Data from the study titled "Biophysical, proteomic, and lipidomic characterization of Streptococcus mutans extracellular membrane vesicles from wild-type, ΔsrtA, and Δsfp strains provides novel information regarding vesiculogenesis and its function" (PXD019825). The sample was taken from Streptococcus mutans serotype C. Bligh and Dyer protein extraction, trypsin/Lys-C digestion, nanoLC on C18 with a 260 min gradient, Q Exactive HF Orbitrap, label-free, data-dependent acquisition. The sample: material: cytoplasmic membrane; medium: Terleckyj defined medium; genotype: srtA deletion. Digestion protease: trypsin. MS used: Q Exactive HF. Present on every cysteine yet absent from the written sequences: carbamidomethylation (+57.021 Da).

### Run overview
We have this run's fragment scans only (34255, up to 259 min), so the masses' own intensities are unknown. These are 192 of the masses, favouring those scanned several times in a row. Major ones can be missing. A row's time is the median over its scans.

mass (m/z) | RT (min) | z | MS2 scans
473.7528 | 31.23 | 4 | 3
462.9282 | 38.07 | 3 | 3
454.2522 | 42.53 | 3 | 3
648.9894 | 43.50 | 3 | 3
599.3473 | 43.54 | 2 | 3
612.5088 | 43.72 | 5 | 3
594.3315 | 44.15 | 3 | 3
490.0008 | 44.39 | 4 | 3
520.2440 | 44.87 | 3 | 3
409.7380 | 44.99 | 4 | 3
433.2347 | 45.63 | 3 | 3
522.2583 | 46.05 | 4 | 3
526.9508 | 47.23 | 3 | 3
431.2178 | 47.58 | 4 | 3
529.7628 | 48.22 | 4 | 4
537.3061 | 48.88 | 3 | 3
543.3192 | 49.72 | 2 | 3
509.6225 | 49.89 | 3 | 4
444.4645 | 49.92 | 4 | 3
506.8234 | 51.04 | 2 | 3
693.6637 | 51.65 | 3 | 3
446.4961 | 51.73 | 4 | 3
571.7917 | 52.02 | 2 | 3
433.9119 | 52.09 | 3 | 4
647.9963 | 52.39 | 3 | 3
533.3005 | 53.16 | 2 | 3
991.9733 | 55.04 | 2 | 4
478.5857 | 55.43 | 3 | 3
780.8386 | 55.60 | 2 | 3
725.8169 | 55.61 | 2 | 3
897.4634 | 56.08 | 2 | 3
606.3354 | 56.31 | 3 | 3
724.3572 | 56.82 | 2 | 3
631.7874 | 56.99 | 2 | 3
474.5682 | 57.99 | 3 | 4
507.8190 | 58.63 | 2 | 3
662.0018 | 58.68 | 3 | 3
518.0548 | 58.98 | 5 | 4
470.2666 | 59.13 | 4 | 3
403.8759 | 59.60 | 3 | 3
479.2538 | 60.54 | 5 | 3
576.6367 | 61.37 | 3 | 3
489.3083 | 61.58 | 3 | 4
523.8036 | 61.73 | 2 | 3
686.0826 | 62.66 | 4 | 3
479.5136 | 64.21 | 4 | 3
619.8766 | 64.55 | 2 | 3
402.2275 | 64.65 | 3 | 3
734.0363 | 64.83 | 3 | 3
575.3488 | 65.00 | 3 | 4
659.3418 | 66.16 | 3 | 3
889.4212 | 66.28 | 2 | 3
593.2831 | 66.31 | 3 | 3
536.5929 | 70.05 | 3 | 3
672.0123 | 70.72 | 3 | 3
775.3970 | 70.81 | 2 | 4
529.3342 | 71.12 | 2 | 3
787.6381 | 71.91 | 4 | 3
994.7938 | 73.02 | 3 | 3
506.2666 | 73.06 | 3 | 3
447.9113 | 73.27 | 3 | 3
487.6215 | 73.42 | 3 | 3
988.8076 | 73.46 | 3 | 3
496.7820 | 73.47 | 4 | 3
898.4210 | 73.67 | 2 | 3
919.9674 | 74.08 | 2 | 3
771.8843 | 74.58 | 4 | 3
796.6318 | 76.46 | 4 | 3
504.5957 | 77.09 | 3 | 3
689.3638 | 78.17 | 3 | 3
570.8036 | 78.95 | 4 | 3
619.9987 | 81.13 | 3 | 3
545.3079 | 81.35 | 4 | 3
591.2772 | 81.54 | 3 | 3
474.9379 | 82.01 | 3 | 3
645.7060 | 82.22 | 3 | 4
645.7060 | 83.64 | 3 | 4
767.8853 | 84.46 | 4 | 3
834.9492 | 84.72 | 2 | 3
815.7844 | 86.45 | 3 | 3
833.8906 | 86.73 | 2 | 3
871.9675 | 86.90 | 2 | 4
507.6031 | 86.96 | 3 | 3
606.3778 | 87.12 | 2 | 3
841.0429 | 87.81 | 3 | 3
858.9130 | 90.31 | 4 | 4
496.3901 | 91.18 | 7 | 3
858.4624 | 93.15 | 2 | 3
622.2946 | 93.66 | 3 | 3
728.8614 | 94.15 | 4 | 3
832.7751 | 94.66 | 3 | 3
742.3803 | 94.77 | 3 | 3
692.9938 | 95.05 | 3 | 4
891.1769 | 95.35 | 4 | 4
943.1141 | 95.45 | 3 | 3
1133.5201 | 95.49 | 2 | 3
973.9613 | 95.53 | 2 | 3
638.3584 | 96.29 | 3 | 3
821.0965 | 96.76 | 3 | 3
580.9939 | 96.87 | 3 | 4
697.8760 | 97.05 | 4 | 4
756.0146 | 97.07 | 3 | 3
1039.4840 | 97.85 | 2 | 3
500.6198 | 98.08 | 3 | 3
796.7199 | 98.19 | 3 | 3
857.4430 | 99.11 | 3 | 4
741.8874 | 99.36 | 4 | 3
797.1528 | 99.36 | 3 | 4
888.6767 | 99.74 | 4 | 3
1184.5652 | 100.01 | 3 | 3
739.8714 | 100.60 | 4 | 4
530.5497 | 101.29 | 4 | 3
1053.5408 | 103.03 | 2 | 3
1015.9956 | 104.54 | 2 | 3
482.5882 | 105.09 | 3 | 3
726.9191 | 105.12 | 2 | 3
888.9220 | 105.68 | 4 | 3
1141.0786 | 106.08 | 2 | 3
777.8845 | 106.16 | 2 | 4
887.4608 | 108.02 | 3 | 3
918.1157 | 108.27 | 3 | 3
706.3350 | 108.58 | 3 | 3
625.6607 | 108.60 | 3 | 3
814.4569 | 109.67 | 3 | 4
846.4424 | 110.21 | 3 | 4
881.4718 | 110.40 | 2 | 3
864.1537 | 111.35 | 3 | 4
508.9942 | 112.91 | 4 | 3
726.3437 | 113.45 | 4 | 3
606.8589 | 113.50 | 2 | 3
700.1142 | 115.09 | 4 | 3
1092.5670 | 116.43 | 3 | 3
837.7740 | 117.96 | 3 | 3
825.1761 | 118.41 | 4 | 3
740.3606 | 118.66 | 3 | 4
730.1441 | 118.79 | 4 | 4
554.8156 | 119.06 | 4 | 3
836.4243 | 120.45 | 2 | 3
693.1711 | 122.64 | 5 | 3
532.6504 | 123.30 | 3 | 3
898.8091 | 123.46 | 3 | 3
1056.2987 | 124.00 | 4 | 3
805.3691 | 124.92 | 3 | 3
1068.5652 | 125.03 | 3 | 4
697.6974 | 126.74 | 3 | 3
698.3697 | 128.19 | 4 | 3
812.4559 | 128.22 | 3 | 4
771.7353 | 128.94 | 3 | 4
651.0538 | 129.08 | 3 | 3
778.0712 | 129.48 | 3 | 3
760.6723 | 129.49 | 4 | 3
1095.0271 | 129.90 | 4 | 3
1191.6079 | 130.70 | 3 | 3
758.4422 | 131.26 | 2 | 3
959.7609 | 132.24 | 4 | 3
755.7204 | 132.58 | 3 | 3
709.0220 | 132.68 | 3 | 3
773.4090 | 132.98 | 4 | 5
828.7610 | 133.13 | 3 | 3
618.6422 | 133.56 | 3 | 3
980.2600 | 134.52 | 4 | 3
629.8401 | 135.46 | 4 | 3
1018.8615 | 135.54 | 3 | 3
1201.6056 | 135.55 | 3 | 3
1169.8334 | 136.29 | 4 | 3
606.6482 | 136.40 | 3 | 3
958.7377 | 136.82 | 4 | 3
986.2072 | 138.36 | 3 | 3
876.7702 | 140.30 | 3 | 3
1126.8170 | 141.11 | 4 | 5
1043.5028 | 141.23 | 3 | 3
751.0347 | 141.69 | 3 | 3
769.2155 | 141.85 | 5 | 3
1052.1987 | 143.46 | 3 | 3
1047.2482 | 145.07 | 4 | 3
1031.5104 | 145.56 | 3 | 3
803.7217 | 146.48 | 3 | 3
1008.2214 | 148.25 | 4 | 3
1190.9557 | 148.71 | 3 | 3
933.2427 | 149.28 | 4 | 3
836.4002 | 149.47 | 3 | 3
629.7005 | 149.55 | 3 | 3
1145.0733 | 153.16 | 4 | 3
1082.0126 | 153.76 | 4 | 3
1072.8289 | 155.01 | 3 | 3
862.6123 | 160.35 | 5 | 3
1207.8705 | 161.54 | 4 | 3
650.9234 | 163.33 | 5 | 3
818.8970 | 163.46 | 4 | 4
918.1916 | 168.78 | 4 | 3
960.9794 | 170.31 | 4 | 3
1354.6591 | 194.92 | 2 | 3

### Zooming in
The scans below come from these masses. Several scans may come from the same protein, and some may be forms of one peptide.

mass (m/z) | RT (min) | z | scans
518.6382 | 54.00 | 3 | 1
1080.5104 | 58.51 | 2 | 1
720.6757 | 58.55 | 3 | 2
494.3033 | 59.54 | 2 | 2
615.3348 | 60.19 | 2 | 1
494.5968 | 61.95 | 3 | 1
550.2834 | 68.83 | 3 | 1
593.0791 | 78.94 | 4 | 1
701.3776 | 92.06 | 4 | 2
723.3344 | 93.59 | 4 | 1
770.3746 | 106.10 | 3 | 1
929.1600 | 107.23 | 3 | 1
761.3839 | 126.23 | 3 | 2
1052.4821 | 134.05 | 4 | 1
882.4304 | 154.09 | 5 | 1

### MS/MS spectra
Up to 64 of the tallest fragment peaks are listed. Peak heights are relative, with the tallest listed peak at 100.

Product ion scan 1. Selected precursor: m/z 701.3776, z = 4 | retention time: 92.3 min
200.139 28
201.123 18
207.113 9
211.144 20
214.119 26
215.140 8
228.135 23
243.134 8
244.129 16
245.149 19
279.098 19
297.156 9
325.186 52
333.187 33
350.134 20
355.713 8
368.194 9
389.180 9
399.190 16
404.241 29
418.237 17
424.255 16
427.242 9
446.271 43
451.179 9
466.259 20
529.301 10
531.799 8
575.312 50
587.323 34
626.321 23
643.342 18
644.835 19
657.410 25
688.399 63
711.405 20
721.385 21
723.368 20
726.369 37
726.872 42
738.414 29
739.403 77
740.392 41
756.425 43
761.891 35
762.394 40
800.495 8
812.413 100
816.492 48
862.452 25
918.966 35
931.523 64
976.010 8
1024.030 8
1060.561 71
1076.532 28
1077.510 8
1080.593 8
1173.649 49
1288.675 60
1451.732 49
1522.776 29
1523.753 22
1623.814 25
Peak identities:
333.187  y3
446.271  y4
575.312  y5
688.399  y6
816.492  y7
931.523  y8
466.259  y8^2+
1060.561  y9
1173.649  y10
587.323  y10^2+
1288.675  y11
644.835  y11^2+
1451.732  y12
726.369  y12^2+
1522.776  y13
761.891  y13^2+
1623.814  y14
812.413  y14^2+
918.966  y16^2+
1024.030  y18^2+
228.135  b2
643.342  b6
756.425  b7
427.242  b8^2+
1080.593  b10
626.321  b6-17
738.414  b7-18
739.403  b7-17
418.237  b8-18^2+
531.799  b10-18^2+
200.139  a2
201.123  int VT
211.144  int LP
214.119  int NV
215.140  int IT
243.134  int LE
244.129  int DK
279.098  int YD
325.186  int PIN
350.134  int AYD
424.255  int PINV
451.179  int TAYD
726.872  y12^2+ isotope
762.394  y13^2+ isotope
Best hit: QVDKTALPINVTAYDLEDKLEITGR (99%)

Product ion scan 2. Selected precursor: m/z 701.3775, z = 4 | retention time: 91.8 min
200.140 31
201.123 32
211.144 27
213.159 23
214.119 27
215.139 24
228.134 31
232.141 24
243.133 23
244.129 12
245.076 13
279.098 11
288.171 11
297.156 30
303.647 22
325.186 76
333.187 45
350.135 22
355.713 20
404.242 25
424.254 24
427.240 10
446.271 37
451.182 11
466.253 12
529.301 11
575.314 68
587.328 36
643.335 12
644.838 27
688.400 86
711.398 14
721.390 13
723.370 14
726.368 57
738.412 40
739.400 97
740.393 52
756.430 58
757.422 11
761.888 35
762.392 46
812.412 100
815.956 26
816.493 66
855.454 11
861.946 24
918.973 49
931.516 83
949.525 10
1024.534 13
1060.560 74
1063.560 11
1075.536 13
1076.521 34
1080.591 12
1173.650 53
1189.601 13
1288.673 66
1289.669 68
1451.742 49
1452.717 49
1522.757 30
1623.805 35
Same precursor as scan 1. Shared peaks include that scan's y11^2+, y12, y12^2+, y13, y13^2+, y14, y14^2+ and y16^2+.
Peak identities:
232.141  y2
333.187  y3
446.271  y4
575.314  y5
688.400  y6
816.493  y7
931.516  y8
1060.560  y9
1173.650  y10
587.328  y10^2+
1288.673  y11
644.838  y11^2+
1451.742  y12
726.368  y12^2+
1522.757  y13
761.888  y13^2+
1623.805  y14
812.412  y14^2+
861.946  y15^2+
918.973  y16^2+
228.134  b2
643.335  b6
756.430  b7
427.240  b8^2+
1080.591  b10
738.412  b7-18
739.400  b7-17
949.525  b9-17
1063.560  b10-17
200.140  a2
201.123  int VT
211.144  int LP
214.119  int NV
215.139  int IT
243.133  int LE
244.129  int DK
245.076  int ED
279.098  int YD
325.186  int PIN
350.135  int AYD
424.254  int PINV
451.182  int TAYD
762.392  y13^2+ isotope
1289.669  y11 isotope
Best hit: QVDKTALPINVTAYDLEDKLEITGR (99%)

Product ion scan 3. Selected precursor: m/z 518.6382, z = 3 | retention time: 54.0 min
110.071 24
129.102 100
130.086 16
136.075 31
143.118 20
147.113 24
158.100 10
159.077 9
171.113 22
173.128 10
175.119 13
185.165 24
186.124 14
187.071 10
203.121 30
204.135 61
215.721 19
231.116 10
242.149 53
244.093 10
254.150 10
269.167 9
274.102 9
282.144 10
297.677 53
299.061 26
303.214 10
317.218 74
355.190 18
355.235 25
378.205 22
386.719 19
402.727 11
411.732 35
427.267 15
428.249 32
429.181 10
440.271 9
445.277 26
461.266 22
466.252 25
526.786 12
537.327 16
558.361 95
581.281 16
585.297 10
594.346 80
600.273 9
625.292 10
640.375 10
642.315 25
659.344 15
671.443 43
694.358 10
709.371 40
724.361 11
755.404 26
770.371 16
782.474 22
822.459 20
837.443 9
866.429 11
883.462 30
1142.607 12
Peak identities:
147.113  y1
204.135  y2
317.218  y3
445.277  y4
558.361  y5
671.443  y6
1142.607  y10
171.113  b2
640.375  b6
755.404  b7
378.205  b7^2+
883.462  b8
129.102  y1-18
130.086  y1-17
186.124  y2-18
427.267  y4-18
428.249  y4-17
782.474  y7-17
866.429  b8-17
143.118  a2
355.235  int QIL
Best hit: LGLKNNDQILQIGK (99%)
Probably mixed in: EGLM(ox)TTIHAYTGDQMVLDGPHRK/5 at m/z 518.05, with b2 187.071, y2 303.214, y3 440.271, y4 537.327, y5 594.346, y6 709.371, y7 822.459

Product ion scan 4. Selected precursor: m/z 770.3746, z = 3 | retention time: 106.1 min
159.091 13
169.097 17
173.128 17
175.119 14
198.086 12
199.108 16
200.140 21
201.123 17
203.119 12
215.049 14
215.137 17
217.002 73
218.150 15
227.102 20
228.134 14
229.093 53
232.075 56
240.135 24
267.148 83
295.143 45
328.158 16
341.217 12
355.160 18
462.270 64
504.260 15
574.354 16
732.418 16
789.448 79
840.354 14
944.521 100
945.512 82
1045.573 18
Peak identities: none
Best hit: no confident match

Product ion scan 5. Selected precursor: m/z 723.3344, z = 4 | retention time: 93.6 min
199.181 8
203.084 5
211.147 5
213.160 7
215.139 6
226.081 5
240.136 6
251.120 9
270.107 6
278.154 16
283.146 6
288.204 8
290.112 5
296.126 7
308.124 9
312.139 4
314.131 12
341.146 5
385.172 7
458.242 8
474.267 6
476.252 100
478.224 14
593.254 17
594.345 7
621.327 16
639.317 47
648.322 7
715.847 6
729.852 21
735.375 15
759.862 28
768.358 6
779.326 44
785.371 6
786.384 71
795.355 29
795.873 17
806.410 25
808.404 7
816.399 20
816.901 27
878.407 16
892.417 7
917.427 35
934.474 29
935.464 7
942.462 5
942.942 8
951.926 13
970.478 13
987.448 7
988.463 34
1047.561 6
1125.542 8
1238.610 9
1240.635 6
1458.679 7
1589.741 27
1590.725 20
Peak identities:
278.154  y2
476.252  y4
639.317  y5
786.384  y6
917.427  y7
308.124  b3
988.463  b9
1125.542  b10
1238.610  b11
648.322  b12^2+
1458.679  b13
729.852  b13^2+
1589.741  b14
951.926  b17^2+
987.448  b18^2+
458.242  y4-18
203.084  b2-18
290.112  b3-18
970.478  b9-18
878.407  b16-18^2+
942.942  b17-18^2+
215.139  int LT
385.172  int PSEA
Best hit: YGSLTESLHHIGYMPSEAMFYPTMK (99%)

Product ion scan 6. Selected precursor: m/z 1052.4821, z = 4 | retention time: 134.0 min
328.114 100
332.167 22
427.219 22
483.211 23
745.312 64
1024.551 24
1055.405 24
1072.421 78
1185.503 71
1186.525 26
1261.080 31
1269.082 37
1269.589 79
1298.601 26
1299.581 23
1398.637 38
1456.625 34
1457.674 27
Peak identities:
1269.589  y21^2+
1398.637  y23^2+
745.312  b6
1072.421  b9
1185.503  b10
1298.601  b11
1261.080  y21-17^2+
483.211  b4-17
1055.405  b9-17
328.114  int PDD
427.219  int EPSL
Best hit: QLEEMNPDDLLIEEPSLESLFLHYYEEKDN(deam)DHTIS (50%) or QLEEMNPDDLLIEEPSLESLFLHYYEEKDNDHTIS picked at isotope +1 (10%)
The extra dalton could be deamidation or an isotope peak.

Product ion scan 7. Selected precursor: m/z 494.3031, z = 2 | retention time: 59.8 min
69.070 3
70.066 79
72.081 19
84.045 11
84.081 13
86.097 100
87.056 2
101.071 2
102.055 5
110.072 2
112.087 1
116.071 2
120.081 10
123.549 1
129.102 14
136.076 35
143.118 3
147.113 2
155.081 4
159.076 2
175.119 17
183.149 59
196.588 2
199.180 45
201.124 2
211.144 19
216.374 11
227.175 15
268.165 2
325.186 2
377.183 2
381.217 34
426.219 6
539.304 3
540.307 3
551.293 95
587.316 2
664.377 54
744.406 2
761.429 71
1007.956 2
Peak identities:
175.119  y1
551.293  y5
664.377  y6
761.429  y7
381.217  y7^2+
227.175  b2
744.406  y7-17
199.180  a2
183.149  int LP-28
211.144  int LP
268.165  int PLG
325.186  int PLGG
377.183  int GGYV
587.316  int PLGGYV
70.066  imm P
72.081  imm V
86.097  imm L/I
112.087  imm R-17
136.076  imm Y
Best hit: ILPLGGYVR (98%)

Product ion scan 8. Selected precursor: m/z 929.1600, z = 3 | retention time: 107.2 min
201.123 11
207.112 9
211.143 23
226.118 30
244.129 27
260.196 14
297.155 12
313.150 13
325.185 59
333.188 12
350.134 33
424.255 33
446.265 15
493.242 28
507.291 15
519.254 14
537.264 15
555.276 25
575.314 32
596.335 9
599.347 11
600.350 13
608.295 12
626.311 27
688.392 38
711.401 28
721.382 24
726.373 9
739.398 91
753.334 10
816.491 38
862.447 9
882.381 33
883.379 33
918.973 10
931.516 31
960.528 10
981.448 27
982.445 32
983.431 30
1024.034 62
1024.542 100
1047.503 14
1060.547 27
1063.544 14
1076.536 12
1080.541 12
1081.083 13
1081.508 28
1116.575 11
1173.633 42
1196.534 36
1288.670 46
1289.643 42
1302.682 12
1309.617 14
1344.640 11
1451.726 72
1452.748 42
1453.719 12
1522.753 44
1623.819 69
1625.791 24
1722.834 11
Relative to scan 2, this peptide measures about 17.02 Da lighter. The peaks in common include that scan's y9, y10, y11, y12, y12^2+, y13, y14 and y16^2+. Shifted by that mass: scan 2's b6 to 626.311, b7 to 739.398.
Peak identities:
333.188  y3
446.265  y4
575.314  y5
688.392  y6
816.491  y7
931.516  y8
1060.547  y9
1173.633  y10
1288.670  y11
1451.726  y12
726.373  y12^2+
1522.753  y13
1623.819  y14
918.973  y16^2+
1024.034  y18^2+
555.276  b5
626.311  b6
739.398  b7
537.264  b5-18
608.295  b6-18
721.382  b7-18
711.401  a7
201.123  int VT
211.143  int LP
244.129  int DK
325.185  int PIN
350.134  int AYD
424.255  int PINV
596.335  int PINVTA
1024.542  y18^2+ isotope
Best hit: (pyro)-QVDKTALPINVTAYDLEDKLEITGR (99%)

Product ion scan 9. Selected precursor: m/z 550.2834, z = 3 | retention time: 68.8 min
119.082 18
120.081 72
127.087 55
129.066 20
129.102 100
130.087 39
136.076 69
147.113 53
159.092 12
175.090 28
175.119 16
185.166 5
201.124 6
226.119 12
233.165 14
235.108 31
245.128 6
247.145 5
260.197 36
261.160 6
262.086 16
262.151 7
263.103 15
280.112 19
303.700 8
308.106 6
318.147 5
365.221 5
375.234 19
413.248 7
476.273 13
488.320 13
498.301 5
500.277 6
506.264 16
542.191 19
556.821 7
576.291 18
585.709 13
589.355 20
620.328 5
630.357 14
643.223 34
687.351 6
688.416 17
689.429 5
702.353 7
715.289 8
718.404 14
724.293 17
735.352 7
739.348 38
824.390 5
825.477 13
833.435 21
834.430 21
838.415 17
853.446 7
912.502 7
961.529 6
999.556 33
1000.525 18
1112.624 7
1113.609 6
Peak identities:
147.113  y1
260.197  y2
476.273  y4
589.355  y5
688.416  y6
825.477  y7
413.248  y7^2+
912.502  y8
999.556  y9
500.277  y9^2+
1112.624  y10
556.821  y10^2+
630.357  y11^2+
129.066  b2
129.102  y1-18
130.087  y1-17
120.081  imm F
Best hit: GATCFLSSHVLSEIK (99%)

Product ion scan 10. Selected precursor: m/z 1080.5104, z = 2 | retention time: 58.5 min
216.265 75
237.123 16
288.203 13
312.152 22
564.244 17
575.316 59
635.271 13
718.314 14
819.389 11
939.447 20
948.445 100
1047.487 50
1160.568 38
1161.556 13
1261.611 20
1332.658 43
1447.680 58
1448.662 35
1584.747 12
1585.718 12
Peak identities:
288.203  y2
575.316  y5
819.389  y7
948.445  y8
1047.487  y9
1160.568  y10
1261.611  y11
1332.658  y12
1447.680  y13
1584.747  y14
1585.718  b14
939.447  y17-18^2+
237.123  a2
312.152  int PVD
564.244  int PVDHD
Best hit: TYPVDHDATIVEEDGTEIR (99%)

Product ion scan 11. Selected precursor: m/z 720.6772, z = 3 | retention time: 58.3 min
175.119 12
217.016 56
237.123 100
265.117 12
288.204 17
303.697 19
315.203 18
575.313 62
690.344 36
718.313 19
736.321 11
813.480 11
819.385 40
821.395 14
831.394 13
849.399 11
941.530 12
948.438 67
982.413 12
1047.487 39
The same neutral mass as scan 10, in a different charge state and at about the same time. The peaks in common include that scan's y2, y5, y7, y8 and y9.
Peak identities:
175.119  y1
288.204  y2
575.313  y5
690.344  y6
819.385  y7
948.438  y8
1047.487  y9
265.117  b2
982.413  b9-18
237.123  a2
Best hit: TYPVDHDATIVEEDGTEIR (90%)

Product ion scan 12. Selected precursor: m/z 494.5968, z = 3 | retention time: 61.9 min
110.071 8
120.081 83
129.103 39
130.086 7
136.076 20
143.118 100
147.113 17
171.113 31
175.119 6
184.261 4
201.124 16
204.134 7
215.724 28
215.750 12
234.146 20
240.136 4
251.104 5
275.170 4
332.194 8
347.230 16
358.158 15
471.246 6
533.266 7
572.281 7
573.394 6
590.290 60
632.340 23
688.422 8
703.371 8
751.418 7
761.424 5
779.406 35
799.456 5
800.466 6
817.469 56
Peak identities:
147.113  y1
204.134  y2
275.170  y3
332.194  y4
533.266  y6
590.290  y7
703.371  y8
632.340  b6
779.406  b7
129.103  y1-18
130.086  y1-17
572.281  y7-18
751.418  a7
120.081  imm F
Best hit: KGEIFGFLGSNGAGK (99%)
Probably mixed in: AVEDLLLSK/2 at m/z 494.29, with b2 171.113, y2 234.146, y3 347.230, y5 573.394, y6 688.422, y7 817.469

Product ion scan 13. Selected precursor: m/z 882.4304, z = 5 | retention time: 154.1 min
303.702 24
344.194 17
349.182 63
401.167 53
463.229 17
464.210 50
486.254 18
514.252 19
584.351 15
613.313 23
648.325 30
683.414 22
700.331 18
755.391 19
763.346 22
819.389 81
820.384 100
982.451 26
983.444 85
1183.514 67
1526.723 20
Peak identities: none
Best hit: none found

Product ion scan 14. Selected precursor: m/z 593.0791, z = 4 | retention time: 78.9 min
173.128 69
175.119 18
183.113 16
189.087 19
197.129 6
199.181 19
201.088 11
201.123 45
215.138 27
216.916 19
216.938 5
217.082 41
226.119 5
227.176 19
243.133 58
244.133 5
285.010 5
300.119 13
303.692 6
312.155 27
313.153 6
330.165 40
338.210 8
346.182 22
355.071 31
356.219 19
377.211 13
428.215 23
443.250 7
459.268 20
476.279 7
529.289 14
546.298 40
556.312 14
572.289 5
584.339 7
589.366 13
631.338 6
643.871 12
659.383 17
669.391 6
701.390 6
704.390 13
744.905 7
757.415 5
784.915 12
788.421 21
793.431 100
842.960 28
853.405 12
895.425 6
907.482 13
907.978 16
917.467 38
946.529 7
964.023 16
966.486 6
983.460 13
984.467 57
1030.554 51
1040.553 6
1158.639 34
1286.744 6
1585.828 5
Peak identities:
175.119  y1
346.182  y3
459.268  y4
546.298  y5
659.383  y6
788.421  y7
917.467  y8
1030.554  y9
1158.639  y10
1286.744  y11
643.871  y11^2+
701.390  y12^2+
744.905  y13^2+
1585.828  y14
793.431  y14^2+
529.289  y14^3+
842.960  y15^2+
907.482  y16^2+
964.023  y17^2+
201.123  b2
330.165  b3
443.250  b4
784.915  y14-17^2+
183.113  b2-18
312.155  b3-18
173.128  a2
189.087  int SE-28
197.129  int VP
199.181  int LL-28
215.138  int EL-28
217.082  int SE
227.176  int LL
243.133  int EL
300.119  int PSD
338.210  int ELL-18
356.219  int ELL
428.215  int PSDK
669.391  int PSDKKI
907.978  y16^2+ isotope
Best hit: LSELLEVPSDKKIEELSLGNR (99%)

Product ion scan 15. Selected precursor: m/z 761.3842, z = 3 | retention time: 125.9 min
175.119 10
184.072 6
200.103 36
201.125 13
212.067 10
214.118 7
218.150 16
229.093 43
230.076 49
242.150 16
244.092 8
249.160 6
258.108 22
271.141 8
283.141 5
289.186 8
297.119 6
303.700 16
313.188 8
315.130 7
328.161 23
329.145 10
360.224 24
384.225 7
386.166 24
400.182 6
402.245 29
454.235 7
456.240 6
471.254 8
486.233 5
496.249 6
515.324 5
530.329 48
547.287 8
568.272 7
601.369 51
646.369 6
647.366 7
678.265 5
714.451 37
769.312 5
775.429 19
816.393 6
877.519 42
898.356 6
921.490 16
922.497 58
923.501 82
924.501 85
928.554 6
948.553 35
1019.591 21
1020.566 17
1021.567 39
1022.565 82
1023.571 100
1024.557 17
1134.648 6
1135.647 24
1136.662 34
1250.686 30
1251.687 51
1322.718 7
Peak identities: none
Best hit: no peptide assigned
Some peaks fit a peptide that may have been co-isolated: NNVASVTFADNEAAYLAGIAAAK/3 at m/z 761.05, with y2 218.150, b2 229.093, y3 289.186, b3 328.161, y4 360.224, b5 486.233, y6 530.329, y7 601.369, y8 714.451, y9 877.519, y10 948.553, y11 1019.591

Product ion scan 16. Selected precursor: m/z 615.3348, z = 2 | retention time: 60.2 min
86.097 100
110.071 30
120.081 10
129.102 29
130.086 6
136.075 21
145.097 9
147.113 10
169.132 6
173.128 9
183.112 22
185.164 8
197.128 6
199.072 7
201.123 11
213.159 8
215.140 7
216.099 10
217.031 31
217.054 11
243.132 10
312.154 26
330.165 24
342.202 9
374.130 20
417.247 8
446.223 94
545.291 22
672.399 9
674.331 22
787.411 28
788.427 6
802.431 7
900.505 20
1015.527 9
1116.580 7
Compared with scan 14, this peptide measures about 1139.63 Da lighter. Shared peaks include that scan's b2 and b3. Moved by the same mass: scan 14's y11 to 147.113 (y1 here).
Peak identities:
147.113  y1
446.223  y4
545.291  y5
674.331  y6
787.411  y7
900.505  y8
1116.580  y10
201.123  b2
330.165  b3
129.102  y1-18
130.086  y1-17
183.112  b2-18
312.154  b3-18
173.128  a2
169.132  int VP-28
197.128  int VP
215.140  int EL-28
243.132  int EL
342.202  int LEV
86.097  imm L/I
Best hit: LSELLEVPSDK (99%)

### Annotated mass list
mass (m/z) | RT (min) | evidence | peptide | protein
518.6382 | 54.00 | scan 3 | LGLKNNDQILQIGK | Eep protein-like protein (Q8DSJ8)
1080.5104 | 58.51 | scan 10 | TYPVDHDATIVEEDGTEIR | Eep protein-like protein (Q8DSJ8)
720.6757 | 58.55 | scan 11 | TYPVDHDATIVEEDGTEIR | Eep protein-like protein (Q8DSJ8)
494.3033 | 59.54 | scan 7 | ILPLGGYVR | Eep protein-like protein (Q8DSJ8)
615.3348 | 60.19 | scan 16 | LSELLEVPSDK | ABC transporter ATP-binding protein (A0AAX1K4M4)
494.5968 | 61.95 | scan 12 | KGEIFGFLGSNGAGK | ABC transporter ATP-binding protein (A0AAX1K4M4)
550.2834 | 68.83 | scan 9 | GATCFLSSHVLSEIK | ABC transporter ATP-binding protein (A0AAX1K4M4)
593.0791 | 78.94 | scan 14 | LSELLEVPSDKKIEELSLGNR | ABC transporter ATP-binding protein (A0AAX1K4M4)
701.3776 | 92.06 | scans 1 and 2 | QVDKTALPINVTAYDLEDKLEITGR | Eep protein-like protein (Q8DSJ8)
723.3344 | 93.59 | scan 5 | YGSLTESLHHIGYMPSEAMFYPTMK | ABC transporter ATP-binding protein (A0AAX1K4M4)
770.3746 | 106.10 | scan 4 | unknown | -
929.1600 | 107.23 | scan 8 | (pyro)-QVDKTALPINVTAYDLEDKLEITGR | Eep protein-like protein (Q8DSJ8)
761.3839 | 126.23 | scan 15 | unknown | -
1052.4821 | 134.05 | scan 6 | QLEEMNPDDLLIEEPSLESLFLHYYEEKDN(deam)DHTIS (only a guess) | ABC transporter ATP-binding protein (A0AAX1K4M4), if the peptide is right
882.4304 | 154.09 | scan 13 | unknown | -

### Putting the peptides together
- Scans 1, 2, 3, 7, 8, 10 and 11: 4 peptides of Eep protein-like protein (SMU_1784c, Q8DSJ8). These scans cover residues 59-67, 103-127, 134-152 and 216-229 of its 419 residues.
- Scans 5, 9, 12, 14 and 16: 5 peptides of ABC transporter ATP-binding protein (IGS65_002910, A0AAX1K4M4). These scans cover residues 34-48, 73-97, 120-140 and 184-198 of its 286 residues. Scan 6 may belong here too.